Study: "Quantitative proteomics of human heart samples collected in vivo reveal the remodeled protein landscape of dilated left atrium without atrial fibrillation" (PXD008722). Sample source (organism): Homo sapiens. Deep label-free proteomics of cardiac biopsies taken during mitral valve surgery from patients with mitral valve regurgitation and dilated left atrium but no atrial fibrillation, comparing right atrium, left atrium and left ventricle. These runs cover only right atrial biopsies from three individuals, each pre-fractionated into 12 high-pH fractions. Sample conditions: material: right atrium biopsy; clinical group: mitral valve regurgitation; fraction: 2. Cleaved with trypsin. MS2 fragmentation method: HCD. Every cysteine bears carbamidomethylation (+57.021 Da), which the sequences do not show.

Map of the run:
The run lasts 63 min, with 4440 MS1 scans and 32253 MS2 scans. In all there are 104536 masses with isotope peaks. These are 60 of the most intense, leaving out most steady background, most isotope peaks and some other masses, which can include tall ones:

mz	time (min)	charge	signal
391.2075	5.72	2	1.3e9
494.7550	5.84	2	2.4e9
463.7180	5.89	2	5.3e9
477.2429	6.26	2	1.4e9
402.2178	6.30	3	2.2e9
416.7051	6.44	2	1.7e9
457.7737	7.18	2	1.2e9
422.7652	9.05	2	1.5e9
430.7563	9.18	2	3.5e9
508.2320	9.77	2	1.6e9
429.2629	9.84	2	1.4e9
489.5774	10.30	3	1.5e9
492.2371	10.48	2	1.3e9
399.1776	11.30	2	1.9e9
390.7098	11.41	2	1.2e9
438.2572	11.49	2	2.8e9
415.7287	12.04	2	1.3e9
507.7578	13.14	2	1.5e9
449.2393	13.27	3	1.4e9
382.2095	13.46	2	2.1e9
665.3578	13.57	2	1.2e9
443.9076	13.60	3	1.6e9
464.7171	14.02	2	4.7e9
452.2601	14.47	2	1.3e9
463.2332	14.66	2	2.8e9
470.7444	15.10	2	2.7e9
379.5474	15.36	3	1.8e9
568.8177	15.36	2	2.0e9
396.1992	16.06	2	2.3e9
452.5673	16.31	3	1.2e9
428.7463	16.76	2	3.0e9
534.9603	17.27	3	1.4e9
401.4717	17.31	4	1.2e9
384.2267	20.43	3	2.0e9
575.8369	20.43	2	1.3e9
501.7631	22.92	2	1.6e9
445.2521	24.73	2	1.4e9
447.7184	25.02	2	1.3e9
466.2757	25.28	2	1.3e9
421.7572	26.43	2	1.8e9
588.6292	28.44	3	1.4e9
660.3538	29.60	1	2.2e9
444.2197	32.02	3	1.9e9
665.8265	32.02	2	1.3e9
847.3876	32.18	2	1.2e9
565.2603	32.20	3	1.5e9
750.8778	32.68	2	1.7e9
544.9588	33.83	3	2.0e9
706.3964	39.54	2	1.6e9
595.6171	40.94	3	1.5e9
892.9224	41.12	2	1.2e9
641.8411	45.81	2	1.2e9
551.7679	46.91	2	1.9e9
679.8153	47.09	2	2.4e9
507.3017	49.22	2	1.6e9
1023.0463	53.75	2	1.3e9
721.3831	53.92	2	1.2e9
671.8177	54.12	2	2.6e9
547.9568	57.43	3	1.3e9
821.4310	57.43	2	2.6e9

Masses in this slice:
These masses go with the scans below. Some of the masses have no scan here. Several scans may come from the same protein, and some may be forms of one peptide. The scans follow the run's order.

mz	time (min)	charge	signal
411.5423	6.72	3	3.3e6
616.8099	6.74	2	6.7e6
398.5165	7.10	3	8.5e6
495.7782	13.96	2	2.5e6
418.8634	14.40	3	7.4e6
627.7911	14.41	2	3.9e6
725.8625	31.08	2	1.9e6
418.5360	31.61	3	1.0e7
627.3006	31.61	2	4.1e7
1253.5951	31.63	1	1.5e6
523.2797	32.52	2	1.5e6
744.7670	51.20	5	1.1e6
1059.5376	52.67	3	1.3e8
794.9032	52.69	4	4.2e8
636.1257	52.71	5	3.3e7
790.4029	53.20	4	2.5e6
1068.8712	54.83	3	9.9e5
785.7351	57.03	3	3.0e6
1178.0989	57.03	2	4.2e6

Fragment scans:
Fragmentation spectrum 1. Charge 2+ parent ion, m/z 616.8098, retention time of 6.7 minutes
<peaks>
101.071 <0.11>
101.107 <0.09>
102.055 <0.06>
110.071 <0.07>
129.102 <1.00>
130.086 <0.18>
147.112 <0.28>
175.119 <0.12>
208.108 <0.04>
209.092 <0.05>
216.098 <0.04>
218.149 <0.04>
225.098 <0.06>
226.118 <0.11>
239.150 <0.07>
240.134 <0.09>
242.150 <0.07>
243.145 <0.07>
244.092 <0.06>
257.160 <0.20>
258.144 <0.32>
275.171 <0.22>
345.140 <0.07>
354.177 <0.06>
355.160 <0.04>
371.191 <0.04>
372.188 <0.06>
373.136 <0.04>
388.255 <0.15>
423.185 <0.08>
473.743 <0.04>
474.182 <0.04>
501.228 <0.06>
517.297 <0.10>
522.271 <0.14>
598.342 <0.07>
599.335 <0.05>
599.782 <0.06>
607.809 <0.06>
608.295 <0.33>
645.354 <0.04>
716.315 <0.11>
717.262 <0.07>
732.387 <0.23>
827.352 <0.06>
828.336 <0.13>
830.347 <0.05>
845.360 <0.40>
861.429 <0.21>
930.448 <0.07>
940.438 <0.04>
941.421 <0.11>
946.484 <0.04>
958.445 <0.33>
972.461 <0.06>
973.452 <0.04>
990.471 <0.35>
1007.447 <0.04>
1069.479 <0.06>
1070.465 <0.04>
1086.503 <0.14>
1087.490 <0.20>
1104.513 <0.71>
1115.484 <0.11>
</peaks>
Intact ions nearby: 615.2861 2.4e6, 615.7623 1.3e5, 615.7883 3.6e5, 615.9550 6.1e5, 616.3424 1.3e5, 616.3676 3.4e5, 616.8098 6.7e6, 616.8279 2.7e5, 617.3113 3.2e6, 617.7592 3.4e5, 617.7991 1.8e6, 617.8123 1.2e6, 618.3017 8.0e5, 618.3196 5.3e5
Likeliest peptide: KNEESQEIQK (0.99)
From: Rho-associated protein kinase 2 (ROCK2, O75116)
Peak annotations:
- y1-H2O, 129.102
- y9, 1104.513
- b7, 845.360
- y8, 990.471
- p-NH3++, 608.295
- b8, 958.445
- y2-NH3, 258.144
- y1, 147.112
- y6, 732.387
- y2, 275.171
- y7, 861.429
- y2-H2O, 257.160
- y9-NH3, 1087.490
- y1-NH3, 130.086
- y3, 388.255
- b9, 1086.503
- b7-NH3, 828.336
- b6, 716.315
- b2-NH3, 226.118
- immonium Q, 101.071
- b8-NH3, 941.421
- y4, 517.297
- a1, 101.107
- b7++, 423.185
- internal-IQ, 242.150
- a8, 930.448
- internal-ESQ, 345.140
- b2, 243.145
- b4, 501.228
- b3, 372.188
- b7-H2O, 827.352
- b3-H2O, 354.177
- p-H2O++, 607.809
- b9-NH3, 1069.479
- internal-NE, 244.092
- immonium E, 102.055
- y8-H2O, 972.461
- internal-SQ, 216.098
- y5, 645.354
- y8-NH3, 973.452
- b8-H2O, 940.438
- internal-NEE, 373.136
- b3-NH3, 355.160
- internal-EESQ, 474.182
- internal-QEI, 371.191

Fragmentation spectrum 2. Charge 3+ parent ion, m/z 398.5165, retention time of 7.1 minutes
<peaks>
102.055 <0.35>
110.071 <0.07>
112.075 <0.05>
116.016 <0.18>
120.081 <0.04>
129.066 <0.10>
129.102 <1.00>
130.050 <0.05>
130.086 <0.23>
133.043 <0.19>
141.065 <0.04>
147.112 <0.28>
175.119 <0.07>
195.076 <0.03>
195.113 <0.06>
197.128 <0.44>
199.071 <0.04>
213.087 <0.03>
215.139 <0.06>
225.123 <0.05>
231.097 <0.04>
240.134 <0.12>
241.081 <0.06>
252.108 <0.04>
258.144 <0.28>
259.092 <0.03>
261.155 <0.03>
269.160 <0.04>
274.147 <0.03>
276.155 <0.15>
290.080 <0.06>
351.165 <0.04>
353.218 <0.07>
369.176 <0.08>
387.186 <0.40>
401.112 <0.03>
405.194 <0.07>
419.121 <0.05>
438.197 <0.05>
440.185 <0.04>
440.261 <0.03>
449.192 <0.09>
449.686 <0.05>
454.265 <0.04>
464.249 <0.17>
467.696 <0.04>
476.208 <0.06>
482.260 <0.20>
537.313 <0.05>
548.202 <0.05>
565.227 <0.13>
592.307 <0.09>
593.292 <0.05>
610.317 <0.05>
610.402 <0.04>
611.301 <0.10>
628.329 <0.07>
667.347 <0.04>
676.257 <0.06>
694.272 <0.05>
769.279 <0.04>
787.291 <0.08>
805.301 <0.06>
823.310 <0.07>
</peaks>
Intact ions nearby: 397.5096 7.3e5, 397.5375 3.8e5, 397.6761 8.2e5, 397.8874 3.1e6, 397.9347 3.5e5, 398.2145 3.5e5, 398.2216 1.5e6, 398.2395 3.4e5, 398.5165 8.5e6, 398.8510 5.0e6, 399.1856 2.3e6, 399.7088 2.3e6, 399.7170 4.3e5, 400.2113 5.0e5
Likeliest peptide: ELKEECEEK (0.99)
From: Rho-associated protein kinase 2 (ROCK2, O75116)
Peak annotations:
- y1-H2O, 129.102
- y3-H2O, 387.186
- a1, 102.055
- y1, 147.112
- y2-H2O, 258.144
- y1-NH3, 130.086
- b4-H2O, 482.260
- immonium C(cam), 133.043
- y2, 276.155
- y4, 565.227
- b5-H2O, 611.301
- y6, 823.310
- b3-H2O, 353.218
- y3, 405.194
- y7++, 476.208
- y5-H2O, 676.257
- y6-H2O, 805.301
- a2, 215.139
- internal-EE-H2O, 241.081
- internal-EC, 290.080
- internal-EEC, 419.121
- b2-H2O, 225.123
- y5, 694.272
- y4-NH3, 548.202
- internal-EE-CO, 231.097
- y7-NH3++, 467.696
- internal-EE, 259.092
- internal-EEC-H2O, 401.112

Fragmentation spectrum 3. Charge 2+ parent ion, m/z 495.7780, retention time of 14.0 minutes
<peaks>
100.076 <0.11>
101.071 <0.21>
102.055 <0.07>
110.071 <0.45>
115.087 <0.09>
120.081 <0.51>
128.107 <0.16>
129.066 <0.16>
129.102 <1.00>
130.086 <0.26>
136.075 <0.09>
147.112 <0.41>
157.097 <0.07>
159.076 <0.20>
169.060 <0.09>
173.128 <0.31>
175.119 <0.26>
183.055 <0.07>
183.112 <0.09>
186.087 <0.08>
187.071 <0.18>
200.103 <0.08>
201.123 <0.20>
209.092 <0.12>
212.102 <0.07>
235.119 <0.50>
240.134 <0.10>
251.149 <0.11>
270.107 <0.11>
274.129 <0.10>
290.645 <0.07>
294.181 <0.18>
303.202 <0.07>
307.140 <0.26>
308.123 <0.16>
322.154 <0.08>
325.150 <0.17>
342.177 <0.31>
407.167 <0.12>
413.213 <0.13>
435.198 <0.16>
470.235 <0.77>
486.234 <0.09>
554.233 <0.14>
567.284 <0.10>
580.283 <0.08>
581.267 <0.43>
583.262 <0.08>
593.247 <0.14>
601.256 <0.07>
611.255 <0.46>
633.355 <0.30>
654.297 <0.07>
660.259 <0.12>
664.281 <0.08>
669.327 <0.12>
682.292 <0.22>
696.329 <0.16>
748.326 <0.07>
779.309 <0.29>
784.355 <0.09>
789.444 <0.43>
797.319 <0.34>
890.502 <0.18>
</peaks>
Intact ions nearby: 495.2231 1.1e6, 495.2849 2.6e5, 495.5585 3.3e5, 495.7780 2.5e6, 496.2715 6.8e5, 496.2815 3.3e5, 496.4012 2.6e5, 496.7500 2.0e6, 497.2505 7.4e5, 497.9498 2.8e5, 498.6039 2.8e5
Likeliest peptide: no confident match

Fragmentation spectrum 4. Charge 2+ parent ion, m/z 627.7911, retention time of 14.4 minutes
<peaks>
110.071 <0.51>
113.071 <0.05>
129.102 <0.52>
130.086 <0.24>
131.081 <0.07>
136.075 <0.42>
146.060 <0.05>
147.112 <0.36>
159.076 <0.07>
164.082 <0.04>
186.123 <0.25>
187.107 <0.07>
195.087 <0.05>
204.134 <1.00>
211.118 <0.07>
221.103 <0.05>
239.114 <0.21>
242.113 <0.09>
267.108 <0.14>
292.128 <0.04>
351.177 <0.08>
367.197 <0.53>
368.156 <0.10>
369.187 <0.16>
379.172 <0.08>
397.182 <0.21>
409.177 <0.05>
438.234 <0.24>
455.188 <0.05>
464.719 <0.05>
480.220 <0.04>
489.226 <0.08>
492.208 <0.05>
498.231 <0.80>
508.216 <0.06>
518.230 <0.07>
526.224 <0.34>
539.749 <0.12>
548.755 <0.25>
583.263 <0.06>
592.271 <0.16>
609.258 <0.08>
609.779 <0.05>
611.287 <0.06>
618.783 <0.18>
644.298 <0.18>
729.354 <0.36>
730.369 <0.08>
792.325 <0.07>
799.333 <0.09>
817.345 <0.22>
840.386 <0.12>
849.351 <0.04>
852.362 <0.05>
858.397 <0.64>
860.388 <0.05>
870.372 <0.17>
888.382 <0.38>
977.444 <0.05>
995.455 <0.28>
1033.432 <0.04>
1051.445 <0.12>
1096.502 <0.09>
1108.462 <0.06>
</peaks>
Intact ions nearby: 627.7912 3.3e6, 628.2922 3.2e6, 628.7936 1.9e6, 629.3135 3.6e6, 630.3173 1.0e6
Likeliest peptide: ASTHETW(kyn)AYGK (0.90)
From: Alpha-actinin-2 (ACTN2, P35609)
Peak annotations:
- y2, 204.134
- y8++, 498.231
- y7, 858.397
- y3, 367.197
- y1-H2O, 129.102
- immonium H, 110.071
- immonium Y, 136.075
- b8, 888.382
- y6, 729.354
- y1, 147.112
- b5, 526.224
- y8, 995.455
- y2-H2O, 186.123
- y9++, 548.755
- y4, 438.234
- y1-NH3, 130.086
- b7, 817.345
- internal-TH, 239.114
- b4, 397.182
- p-H2O++, 618.783
- b8-H2O, 870.372
- y10++, 592.271
- a4, 369.187
- internal-HE, 267.108
- y9-H2O++, 539.749
- y7-H2O, 840.386
- b9, 1051.445
- internal-THE, 368.156
- b7-H2O, 799.333
- b3-H2O, 242.113
- y9, 1096.502
- b6-H2O, 609.258
- b4-H2O, 379.172
- y8-H2O++, 489.226
- b2, 159.076
- a2, 131.081
- y2-NH3, 187.107
- internal-TH-CO, 211.118
- y10-H2O++, 583.263
- y5-NH3, 611.287
- b10, 1108.462
- b5-H2O, 508.216
- b7++, 409.177
- internal-ETW(kyn)A, 492.208
- a8, 860.388
- y8-H2O, 977.444
- internal-TH-H2O, 221.103
- internal-STHE, 455.188
- b9-H2O, 1033.432
- internal-TW(kyn), 292.128

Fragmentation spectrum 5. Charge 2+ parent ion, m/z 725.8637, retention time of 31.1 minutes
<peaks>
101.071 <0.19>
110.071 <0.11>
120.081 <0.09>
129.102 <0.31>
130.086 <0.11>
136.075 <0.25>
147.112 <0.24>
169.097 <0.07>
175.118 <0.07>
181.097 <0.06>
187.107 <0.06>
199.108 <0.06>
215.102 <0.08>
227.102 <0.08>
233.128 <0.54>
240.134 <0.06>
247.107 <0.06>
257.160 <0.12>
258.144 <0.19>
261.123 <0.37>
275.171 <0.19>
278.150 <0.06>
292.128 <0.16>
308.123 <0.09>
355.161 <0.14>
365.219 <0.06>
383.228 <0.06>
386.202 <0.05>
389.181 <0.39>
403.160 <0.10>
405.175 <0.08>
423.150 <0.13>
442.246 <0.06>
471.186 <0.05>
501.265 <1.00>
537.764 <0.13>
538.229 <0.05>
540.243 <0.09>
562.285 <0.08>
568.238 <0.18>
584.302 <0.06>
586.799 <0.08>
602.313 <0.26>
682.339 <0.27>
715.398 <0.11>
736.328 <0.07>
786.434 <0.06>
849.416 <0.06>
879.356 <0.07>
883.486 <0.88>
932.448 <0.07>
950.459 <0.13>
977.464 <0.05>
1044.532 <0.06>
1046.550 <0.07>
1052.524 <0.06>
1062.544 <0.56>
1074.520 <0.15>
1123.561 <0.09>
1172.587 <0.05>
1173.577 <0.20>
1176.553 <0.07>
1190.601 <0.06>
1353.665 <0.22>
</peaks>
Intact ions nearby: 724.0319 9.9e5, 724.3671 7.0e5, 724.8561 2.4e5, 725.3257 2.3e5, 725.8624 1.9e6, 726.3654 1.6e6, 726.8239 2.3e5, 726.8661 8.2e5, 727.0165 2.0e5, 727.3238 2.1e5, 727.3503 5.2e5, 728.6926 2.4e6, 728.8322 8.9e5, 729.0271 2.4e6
Likeliest peptide: no peptide assigned

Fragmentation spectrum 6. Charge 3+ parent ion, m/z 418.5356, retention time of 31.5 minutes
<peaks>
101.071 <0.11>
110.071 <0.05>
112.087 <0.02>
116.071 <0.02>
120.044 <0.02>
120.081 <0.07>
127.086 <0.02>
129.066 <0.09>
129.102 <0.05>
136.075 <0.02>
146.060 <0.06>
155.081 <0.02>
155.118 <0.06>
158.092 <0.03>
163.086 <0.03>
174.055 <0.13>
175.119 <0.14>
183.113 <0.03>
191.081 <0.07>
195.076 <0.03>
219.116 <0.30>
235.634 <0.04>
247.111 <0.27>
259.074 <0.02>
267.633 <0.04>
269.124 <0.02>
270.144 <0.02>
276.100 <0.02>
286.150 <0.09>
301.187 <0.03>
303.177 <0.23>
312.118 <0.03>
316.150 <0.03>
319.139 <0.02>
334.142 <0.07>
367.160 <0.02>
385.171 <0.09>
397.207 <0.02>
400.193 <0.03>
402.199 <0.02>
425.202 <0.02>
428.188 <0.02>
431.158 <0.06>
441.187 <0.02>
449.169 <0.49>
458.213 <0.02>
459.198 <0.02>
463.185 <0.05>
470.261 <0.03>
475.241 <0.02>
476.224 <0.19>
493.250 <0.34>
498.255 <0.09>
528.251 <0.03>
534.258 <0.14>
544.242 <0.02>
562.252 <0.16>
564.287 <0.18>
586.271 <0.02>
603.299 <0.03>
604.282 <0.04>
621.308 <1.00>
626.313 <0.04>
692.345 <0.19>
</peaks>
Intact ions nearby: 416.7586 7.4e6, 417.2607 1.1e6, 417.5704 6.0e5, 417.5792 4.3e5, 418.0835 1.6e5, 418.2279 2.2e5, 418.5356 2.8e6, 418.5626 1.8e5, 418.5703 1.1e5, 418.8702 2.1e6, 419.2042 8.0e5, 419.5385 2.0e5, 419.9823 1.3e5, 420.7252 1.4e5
Likeliest peptide: M(ox)VSDIAGAW(kyn)QR (0.90)
From: Alpha-actinin-2 (ACTN2, P35609)
Peak annotations:
- y5, 621.308
- b4, 449.169
- y3, 493.250
- a2, 219.116
- b2, 247.111
- y2, 303.177
- y3-NH3, 476.224
- y6, 692.345
- y4, 564.287
- b5, 562.252
- a5, 534.258
- y1, 175.119
- immonium Q, 101.071
- b5-CH4SO, 498.255
- b4-CH4SO, 385.171
- y2-NH3, 286.150
- internal-AG, 129.066
- b3, 334.142
- b4-H2O, 431.158
- y5-NH3, 604.282
- b7-CH4SO, 626.313
- internal-SDI, 316.150
- b2-CH4SO, 183.113
- y1-NH3, 158.092
- internal-W(kyn)Q, 319.139
- b3-CH4SO, 270.144
- y3-H2O, 475.241
- immonium R-NH3, 112.087
- b5-H2O, 544.242

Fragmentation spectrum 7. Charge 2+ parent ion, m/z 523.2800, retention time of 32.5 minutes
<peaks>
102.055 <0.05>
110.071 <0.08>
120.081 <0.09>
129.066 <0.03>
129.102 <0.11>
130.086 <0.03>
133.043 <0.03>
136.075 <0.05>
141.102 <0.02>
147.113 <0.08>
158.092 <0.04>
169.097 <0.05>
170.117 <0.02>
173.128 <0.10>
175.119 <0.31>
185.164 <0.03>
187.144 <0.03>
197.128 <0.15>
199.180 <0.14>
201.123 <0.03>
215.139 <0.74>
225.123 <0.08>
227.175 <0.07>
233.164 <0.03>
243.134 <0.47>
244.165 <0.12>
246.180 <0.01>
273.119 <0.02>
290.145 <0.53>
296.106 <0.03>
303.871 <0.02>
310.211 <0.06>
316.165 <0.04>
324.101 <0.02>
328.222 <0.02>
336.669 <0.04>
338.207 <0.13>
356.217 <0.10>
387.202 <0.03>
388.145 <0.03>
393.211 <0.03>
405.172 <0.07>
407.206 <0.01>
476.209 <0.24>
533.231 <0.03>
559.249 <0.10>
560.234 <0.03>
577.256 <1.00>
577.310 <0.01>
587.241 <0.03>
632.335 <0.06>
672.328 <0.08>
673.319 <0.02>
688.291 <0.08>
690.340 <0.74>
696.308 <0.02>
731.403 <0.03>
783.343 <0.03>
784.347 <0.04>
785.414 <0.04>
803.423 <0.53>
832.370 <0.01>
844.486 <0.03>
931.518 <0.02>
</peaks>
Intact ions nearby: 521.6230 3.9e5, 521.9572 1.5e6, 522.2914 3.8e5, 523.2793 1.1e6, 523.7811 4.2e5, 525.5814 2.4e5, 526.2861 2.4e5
Likeliest peptide: Q(deam)LLLTADDR (0.99)
From: Fructose-bisphosphate aldolase A (ALDOA, P04075)
Peak annotations:
- y5, 577.256
- a2, 215.139
- y6, 690.340
- y7, 803.423
- y2, 290.145
- b2, 243.134
- y1, 175.119
- y4, 476.209
- internal-LL-CO, 199.180
- b3-H2O, 338.207
- b3, 356.217
- y5-H2O, 559.249
- b2-H2O, 225.123
- y6-H2O, 672.328
- internal-LL, 227.175
- y3, 405.172
- a1, 102.055
- y1-NH3, 158.092
- y6-H2O++, 336.669
- y7-H2O, 785.414
- y7-H2O++, 393.211
- y3-NH3, 388.145
- y5-NH3, 560.234
- y6-NH3, 673.319
- y2-NH3, 273.119
- a3, 328.222

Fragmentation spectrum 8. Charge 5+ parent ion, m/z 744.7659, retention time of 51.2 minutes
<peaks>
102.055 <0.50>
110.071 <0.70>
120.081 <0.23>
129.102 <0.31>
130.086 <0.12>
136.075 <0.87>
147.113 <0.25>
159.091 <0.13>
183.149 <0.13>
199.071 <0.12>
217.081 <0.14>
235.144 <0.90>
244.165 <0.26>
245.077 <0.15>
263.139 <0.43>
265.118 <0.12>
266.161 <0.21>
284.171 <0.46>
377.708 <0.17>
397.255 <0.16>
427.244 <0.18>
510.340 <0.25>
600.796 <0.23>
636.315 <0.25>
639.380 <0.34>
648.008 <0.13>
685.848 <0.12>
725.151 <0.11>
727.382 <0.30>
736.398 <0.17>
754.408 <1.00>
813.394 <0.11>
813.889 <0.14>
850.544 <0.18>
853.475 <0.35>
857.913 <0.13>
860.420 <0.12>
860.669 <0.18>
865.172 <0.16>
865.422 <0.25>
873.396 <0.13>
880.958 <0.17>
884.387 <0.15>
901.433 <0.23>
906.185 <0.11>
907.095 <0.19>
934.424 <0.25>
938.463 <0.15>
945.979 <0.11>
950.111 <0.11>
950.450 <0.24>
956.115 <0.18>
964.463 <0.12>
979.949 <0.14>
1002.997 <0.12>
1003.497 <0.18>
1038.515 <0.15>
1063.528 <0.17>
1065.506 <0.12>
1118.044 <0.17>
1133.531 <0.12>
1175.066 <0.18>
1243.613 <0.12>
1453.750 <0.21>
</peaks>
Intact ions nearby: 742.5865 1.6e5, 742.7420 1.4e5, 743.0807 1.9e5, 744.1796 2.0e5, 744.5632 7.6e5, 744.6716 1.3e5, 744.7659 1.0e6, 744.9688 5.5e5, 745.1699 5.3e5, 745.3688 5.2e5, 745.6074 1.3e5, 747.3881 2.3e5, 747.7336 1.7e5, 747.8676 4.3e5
Likeliest peptide: VYEDETKVVHAVDGTAEN(deam)GIHPLSSSEVDELIHK with an M+1 precursor (0.90)
From: Paralemmin-1 (PALM, O75781)
Peak annotations:
- y6, 754.408
- a2, 235.144
- immonium Y, 136.075
- immonium H, 110.071
- immonium E, 102.055
- y2, 284.171
- b2, 263.139
- y7, 853.475
- y5, 639.380
- y1-H2O, 129.102
- y13++, 727.382
- b11++, 636.315
- y4, 510.340
- y1, 147.113
- b10++, 600.796
- y2-H2O, 266.161
- y13, 1453.750
- b27+++, 956.115
- y7++, 427.244
- y22++, 1175.066
- y18++ iso1, 1003.497
- b9, 1063.528
- y6++, 377.708
- y16++, 880.958
- y6-H2O, 736.398
- y3, 397.255
- internal-ED, 245.077
- y19++, 1038.515
- b18++, 979.949
- b15-NH3++, 813.889
- internal-SE, 217.081
- b16++, 857.913
- y1-NH3, 130.086
- b8, 964.463
- b12++, 685.848
- y18++, 1002.997
- b21++, 1133.531
- y11, 1243.613
- internal-SE-H2O, 199.071
- b15-H2O++, 813.394

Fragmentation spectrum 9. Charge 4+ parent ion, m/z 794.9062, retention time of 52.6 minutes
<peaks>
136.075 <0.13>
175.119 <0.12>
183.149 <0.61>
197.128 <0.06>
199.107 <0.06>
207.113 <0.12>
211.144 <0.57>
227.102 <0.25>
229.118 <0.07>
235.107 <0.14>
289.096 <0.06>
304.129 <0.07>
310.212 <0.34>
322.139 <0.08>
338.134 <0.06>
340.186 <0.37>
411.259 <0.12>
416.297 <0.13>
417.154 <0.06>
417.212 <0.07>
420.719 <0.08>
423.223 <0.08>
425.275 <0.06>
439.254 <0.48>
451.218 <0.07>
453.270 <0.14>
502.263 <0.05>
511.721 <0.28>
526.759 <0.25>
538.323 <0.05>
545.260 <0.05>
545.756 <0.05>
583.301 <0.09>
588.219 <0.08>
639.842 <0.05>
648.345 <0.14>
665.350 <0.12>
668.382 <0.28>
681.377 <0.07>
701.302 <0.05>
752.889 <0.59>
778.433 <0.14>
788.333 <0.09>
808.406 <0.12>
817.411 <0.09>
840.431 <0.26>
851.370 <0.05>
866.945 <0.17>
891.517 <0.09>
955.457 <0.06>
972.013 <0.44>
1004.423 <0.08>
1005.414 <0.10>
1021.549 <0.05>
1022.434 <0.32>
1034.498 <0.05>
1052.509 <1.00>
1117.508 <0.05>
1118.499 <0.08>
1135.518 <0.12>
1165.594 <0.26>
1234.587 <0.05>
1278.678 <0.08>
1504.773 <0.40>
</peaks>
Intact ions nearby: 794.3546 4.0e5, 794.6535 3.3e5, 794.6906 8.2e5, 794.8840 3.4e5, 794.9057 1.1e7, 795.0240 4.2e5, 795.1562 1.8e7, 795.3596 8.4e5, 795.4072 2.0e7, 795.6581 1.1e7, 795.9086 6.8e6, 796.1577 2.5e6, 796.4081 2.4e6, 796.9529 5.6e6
Likeliest peptide: YASICQQNGIVPIVEPEILPDGDHDLKR (0.99)
From: Fructose-bisphosphate aldolase A (ALDOA, P04075) (or a close relative)
Peak annotations:
- y9, 1052.509
- internal-PI-CO, 183.149
- y13++, 752.889
- internal-PI, 211.144
- internal-PIVE, 439.254
- y17++, 972.013
- y13, 1504.773
- internal-PEI, 340.186
- internal-IVP, 310.212
- b9, 1022.434
- y5, 668.382
- y7, 840.431
- y10, 1165.594
- internal-EP, 227.102
- y9++, 526.759
- y15++, 866.945
- internal-PEIL, 453.270
- y17+++, 648.345
- b2, 235.107
- y3, 416.297
- immonium Y, 136.075
- b10, 1135.518
- y1, 175.119
- internal-PIVEPE, 665.350
- a2, 207.113
- y14-H2O++, 808.406
- b9-NH3, 1005.414
- y14++, 817.411
- y10++, 583.301
- y7++, 420.719
- b9-H2O, 1004.423
- b3, 322.139
- y11, 1278.678
- b10-NH3, 1118.499
- internal-VE, 229.118
- b4-H2O, 417.212
- b3-H2O, 304.129
- internal-CQQ, 417.154
- internal-CQ, 289.096
- internal-VP, 197.128
- internal-EP-CO, 199.107
- y8, 955.457
- y18++, 1021.549
- y13+++, 502.263
- b7, 851.370
- b10-H2O, 1117.508
- b11, 1234.587
- y11++, 639.842
- y9-H2O, 1034.498

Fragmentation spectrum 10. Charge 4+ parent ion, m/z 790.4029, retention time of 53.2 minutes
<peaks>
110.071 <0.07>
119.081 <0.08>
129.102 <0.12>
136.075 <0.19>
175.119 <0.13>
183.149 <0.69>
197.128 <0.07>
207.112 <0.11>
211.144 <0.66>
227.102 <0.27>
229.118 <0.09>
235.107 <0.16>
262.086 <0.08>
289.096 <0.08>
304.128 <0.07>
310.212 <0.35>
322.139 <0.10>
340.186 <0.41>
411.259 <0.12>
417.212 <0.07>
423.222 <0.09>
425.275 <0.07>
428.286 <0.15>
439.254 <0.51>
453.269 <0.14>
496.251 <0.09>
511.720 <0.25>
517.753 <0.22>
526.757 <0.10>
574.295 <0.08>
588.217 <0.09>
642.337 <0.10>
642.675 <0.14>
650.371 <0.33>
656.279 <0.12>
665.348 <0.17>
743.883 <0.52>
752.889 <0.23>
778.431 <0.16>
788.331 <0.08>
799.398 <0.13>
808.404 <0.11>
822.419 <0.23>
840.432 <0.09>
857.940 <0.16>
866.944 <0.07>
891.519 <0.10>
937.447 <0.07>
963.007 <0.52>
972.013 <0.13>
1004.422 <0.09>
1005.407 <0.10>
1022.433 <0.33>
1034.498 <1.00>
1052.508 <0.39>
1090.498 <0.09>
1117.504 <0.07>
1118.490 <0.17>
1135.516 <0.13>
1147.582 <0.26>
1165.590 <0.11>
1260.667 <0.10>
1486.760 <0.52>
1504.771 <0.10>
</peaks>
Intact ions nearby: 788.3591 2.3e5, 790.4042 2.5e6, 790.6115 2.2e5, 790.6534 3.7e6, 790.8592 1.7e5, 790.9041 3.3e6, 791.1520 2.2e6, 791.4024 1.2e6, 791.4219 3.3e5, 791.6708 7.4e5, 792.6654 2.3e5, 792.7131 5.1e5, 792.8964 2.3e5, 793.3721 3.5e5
Likeliest peptide: not identified

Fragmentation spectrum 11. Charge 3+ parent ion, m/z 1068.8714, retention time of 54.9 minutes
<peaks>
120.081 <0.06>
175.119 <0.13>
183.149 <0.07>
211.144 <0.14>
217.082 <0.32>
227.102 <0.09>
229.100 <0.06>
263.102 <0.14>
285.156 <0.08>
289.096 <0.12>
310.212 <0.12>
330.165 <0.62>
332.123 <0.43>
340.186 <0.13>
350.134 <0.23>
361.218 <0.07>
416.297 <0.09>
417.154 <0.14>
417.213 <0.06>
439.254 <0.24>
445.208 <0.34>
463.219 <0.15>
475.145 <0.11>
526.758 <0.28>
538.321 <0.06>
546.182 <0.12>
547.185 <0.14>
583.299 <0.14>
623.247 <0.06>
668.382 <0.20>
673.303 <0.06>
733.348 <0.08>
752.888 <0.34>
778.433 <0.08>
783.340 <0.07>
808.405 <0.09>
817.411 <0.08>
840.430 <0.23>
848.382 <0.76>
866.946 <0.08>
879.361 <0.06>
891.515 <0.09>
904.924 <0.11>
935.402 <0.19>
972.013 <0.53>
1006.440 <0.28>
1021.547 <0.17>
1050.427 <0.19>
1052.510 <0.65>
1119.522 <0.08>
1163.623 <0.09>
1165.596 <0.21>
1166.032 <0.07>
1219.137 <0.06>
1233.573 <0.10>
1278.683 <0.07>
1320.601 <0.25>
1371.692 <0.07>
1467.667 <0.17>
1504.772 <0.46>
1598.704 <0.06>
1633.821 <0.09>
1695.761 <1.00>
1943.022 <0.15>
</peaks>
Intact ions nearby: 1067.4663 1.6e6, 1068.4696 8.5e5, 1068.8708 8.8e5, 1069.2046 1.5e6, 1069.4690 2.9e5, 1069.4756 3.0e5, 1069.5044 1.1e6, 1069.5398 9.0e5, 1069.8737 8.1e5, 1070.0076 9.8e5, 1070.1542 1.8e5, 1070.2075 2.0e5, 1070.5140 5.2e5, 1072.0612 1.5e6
Against scan 9, this peptide measures about 28.00 Da heavier. Recurring here: that scan's y10++, y11, y13, y13++, y14++, y15++, y17++ and y18++. Shifted by that mass: scan 9's b2 to 263.102, b3 to 350.134, b7 to 879.361, b9 to 1050.427.
Likeliest peptide: (fo)-YASICQQNGIVPIVEPEILPDGDHDLKR (0.90)
From: Fructose-bisphosphate aldolase A (ALDOA, P04075) (or a close relative)
Peak annotations:
- y9, 1052.510
- y17++, 972.013
- y13, 1504.772
- b3-H2O, 332.123
- y13++, 752.888
- b4-H2O, 445.208
- y9++, 526.758
- internal-PIVE, 439.254
- y7, 840.430
- b3, 350.134
- y10, 1165.596
- y5, 668.382
- b9, 1050.427
- y18++, 1021.547
- y17, 1943.022
- b4, 463.219
- internal-PI, 211.144
- b2, 263.102
- internal-CQQ, 417.154
- y10++, 583.299
- internal-PEI, 340.186
- y1, 175.119
- internal-CQ, 289.096
- internal-IVP, 310.212
- internal-EP, 227.102
- y3, 416.297
- y14, 1633.821
- y14-H2O++, 808.405
- y21++, 1163.623
- y15++, 866.946
- y14++, 817.411
- internal-NGI, 285.156
- internal-PI-CO, 183.149
- y24++, 1371.692
- y11, 1278.683
- y22-NH3++, 1219.137
- b5, 623.247
- b7, 879.361

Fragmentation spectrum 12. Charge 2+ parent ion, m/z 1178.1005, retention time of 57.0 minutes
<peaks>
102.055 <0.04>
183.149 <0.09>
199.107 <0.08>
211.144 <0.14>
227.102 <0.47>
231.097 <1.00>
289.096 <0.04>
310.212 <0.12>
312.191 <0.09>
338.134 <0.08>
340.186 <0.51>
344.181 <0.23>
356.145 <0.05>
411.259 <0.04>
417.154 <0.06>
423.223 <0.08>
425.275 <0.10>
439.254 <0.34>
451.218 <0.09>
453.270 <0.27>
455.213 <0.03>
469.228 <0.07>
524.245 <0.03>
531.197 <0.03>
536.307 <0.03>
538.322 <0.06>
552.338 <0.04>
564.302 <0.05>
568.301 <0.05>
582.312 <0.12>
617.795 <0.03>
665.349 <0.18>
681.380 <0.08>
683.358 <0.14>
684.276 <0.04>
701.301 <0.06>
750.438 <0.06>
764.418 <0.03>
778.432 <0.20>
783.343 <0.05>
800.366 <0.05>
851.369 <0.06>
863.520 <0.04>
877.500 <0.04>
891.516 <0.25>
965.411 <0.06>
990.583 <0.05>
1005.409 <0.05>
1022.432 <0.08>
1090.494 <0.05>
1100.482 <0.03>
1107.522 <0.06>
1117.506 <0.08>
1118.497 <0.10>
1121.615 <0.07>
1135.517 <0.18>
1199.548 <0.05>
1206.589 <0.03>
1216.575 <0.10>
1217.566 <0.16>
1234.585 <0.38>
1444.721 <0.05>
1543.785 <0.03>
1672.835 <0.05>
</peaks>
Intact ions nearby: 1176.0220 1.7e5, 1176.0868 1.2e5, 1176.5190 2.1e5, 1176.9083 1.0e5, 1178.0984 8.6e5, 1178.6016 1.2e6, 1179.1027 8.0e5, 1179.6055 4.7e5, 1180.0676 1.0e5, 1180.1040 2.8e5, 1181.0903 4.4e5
Against scan 9, the neutral mass is about 821.41 Da lighter. The peaks in common include that scan's b7, b9, b10 and b11. Moved by the same mass: scan 9's y9 to 231.097 (y2 here), y10 to 344.181 (y3 here), y13 to 683.358 (y6 here).
Likeliest peptide: YASICQQNGIVPIVEPEILPD (0.99)
From: Fructose-bisphosphate aldolase A (ALDOA, P04075) (or a close relative)
Peak annotations:
- y2, 231.097
- internal-PEI, 340.186
- internal-EP, 227.102
- b11, 1234.585
- y4-H2O, 439.254
- internal-PEIL, 453.270
- y3, 344.181
- b10, 1135.517
- y6-H2O, 665.349
- b11-NH3, 1217.566
- y6, 683.358
- internal-PI, 211.144
- internal-IVP, 310.212
- b11-H2O, 1216.575
- b10-NH3, 1118.497
- internal-PI-CO, 183.149
- internal-EPE-H2O, 338.134
- b9, 1022.432
- b10-H2O, 1117.506
- internal-EP-CO, 199.107
- internal-EPEI, 469.228
- y10, 1121.615
- a10, 1107.522
- b7, 851.369
- internal-CQQ, 417.154
- b8, 965.411
- b9-NH3, 1005.409
- internal-EPE, 356.145
- b13, 1444.721
- y5-H2O, 568.301
- b15, 1672.835
- internal-CQ, 289.096
- immonium E, 102.055
- a11, 1206.589
- internal-VEPE, 455.213
- b14, 1543.785
- internal-CQQN, 531.197
- internal-PIVEP, 536.307

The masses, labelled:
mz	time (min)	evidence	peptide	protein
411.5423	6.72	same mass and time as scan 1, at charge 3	KNEESQEIQK	ROCK2
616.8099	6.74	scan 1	KNEESQEIQK	ROCK2
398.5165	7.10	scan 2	ELKEECEEK	ROCK2
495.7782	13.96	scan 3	unknown	-
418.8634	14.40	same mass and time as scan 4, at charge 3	ASTHETW(kyn)AYGK	ACTN2
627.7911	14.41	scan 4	ASTHETW(kyn)AYGK	ACTN2
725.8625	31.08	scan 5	unknown	-
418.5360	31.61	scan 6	M(ox)VSDIAGAW(kyn)QR	ACTN2
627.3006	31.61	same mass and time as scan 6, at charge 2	M(ox)VSDIAGAW(kyn)QR	ACTN2
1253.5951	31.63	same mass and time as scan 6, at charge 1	M(ox)VSDIAGAW(kyn)QR	ACTN2
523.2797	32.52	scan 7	Q(deam)LLLTADDR	ALDOA
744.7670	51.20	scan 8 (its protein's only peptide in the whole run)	VYEDETKVVHAVDGTAEN(deam)GIHPLSSSEVDELIHK with an M+1 precursor	PALM (rests on one peptide)
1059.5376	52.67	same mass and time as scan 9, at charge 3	YASICQQNGIVPIVEPEILPDGDHDLKR	ALDOA (or a close relative)
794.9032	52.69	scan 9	YASICQQNGIVPIVEPEILPDGDHDLKR	ALDOA (or a close relative)
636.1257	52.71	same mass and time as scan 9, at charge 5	YASICQQNGIVPIVEPEILPDGDHDLKR	ALDOA (or a close relative)
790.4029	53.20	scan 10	unknown	-
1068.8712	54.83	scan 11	(fo)-YASICQQNGIVPIVEPEILPDGDHDLKR	ALDOA (or a close relative)
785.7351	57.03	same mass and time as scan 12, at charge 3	YASICQQNGIVPIVEPEILPD	ALDOA (or a close relative)
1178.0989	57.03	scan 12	YASICQQNGIVPIVEPEILPD	ALDOA (or a close relative)

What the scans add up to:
- Scans 1 and 2: 2 peptides of Rho-associated protein kinase 2 (ROCK2, O75116). These scans cover residues 438-447 and 882-890 of its 1388 residues.
- Scans 4 and 6: 2 peptides of Alpha-actinin-2 (ACTN2, P35609). These scans cover residues 367-377 and 410-420 of its 894 residues.
- Scans 7, 9, 11 and 12: 3 peptides of Fructose-bisphosphate aldolase A (ALDOA, P04075). These scans cover residues 61-69 and 174-201 of its 364 residues. 2 of the peptides could also come from a close relative.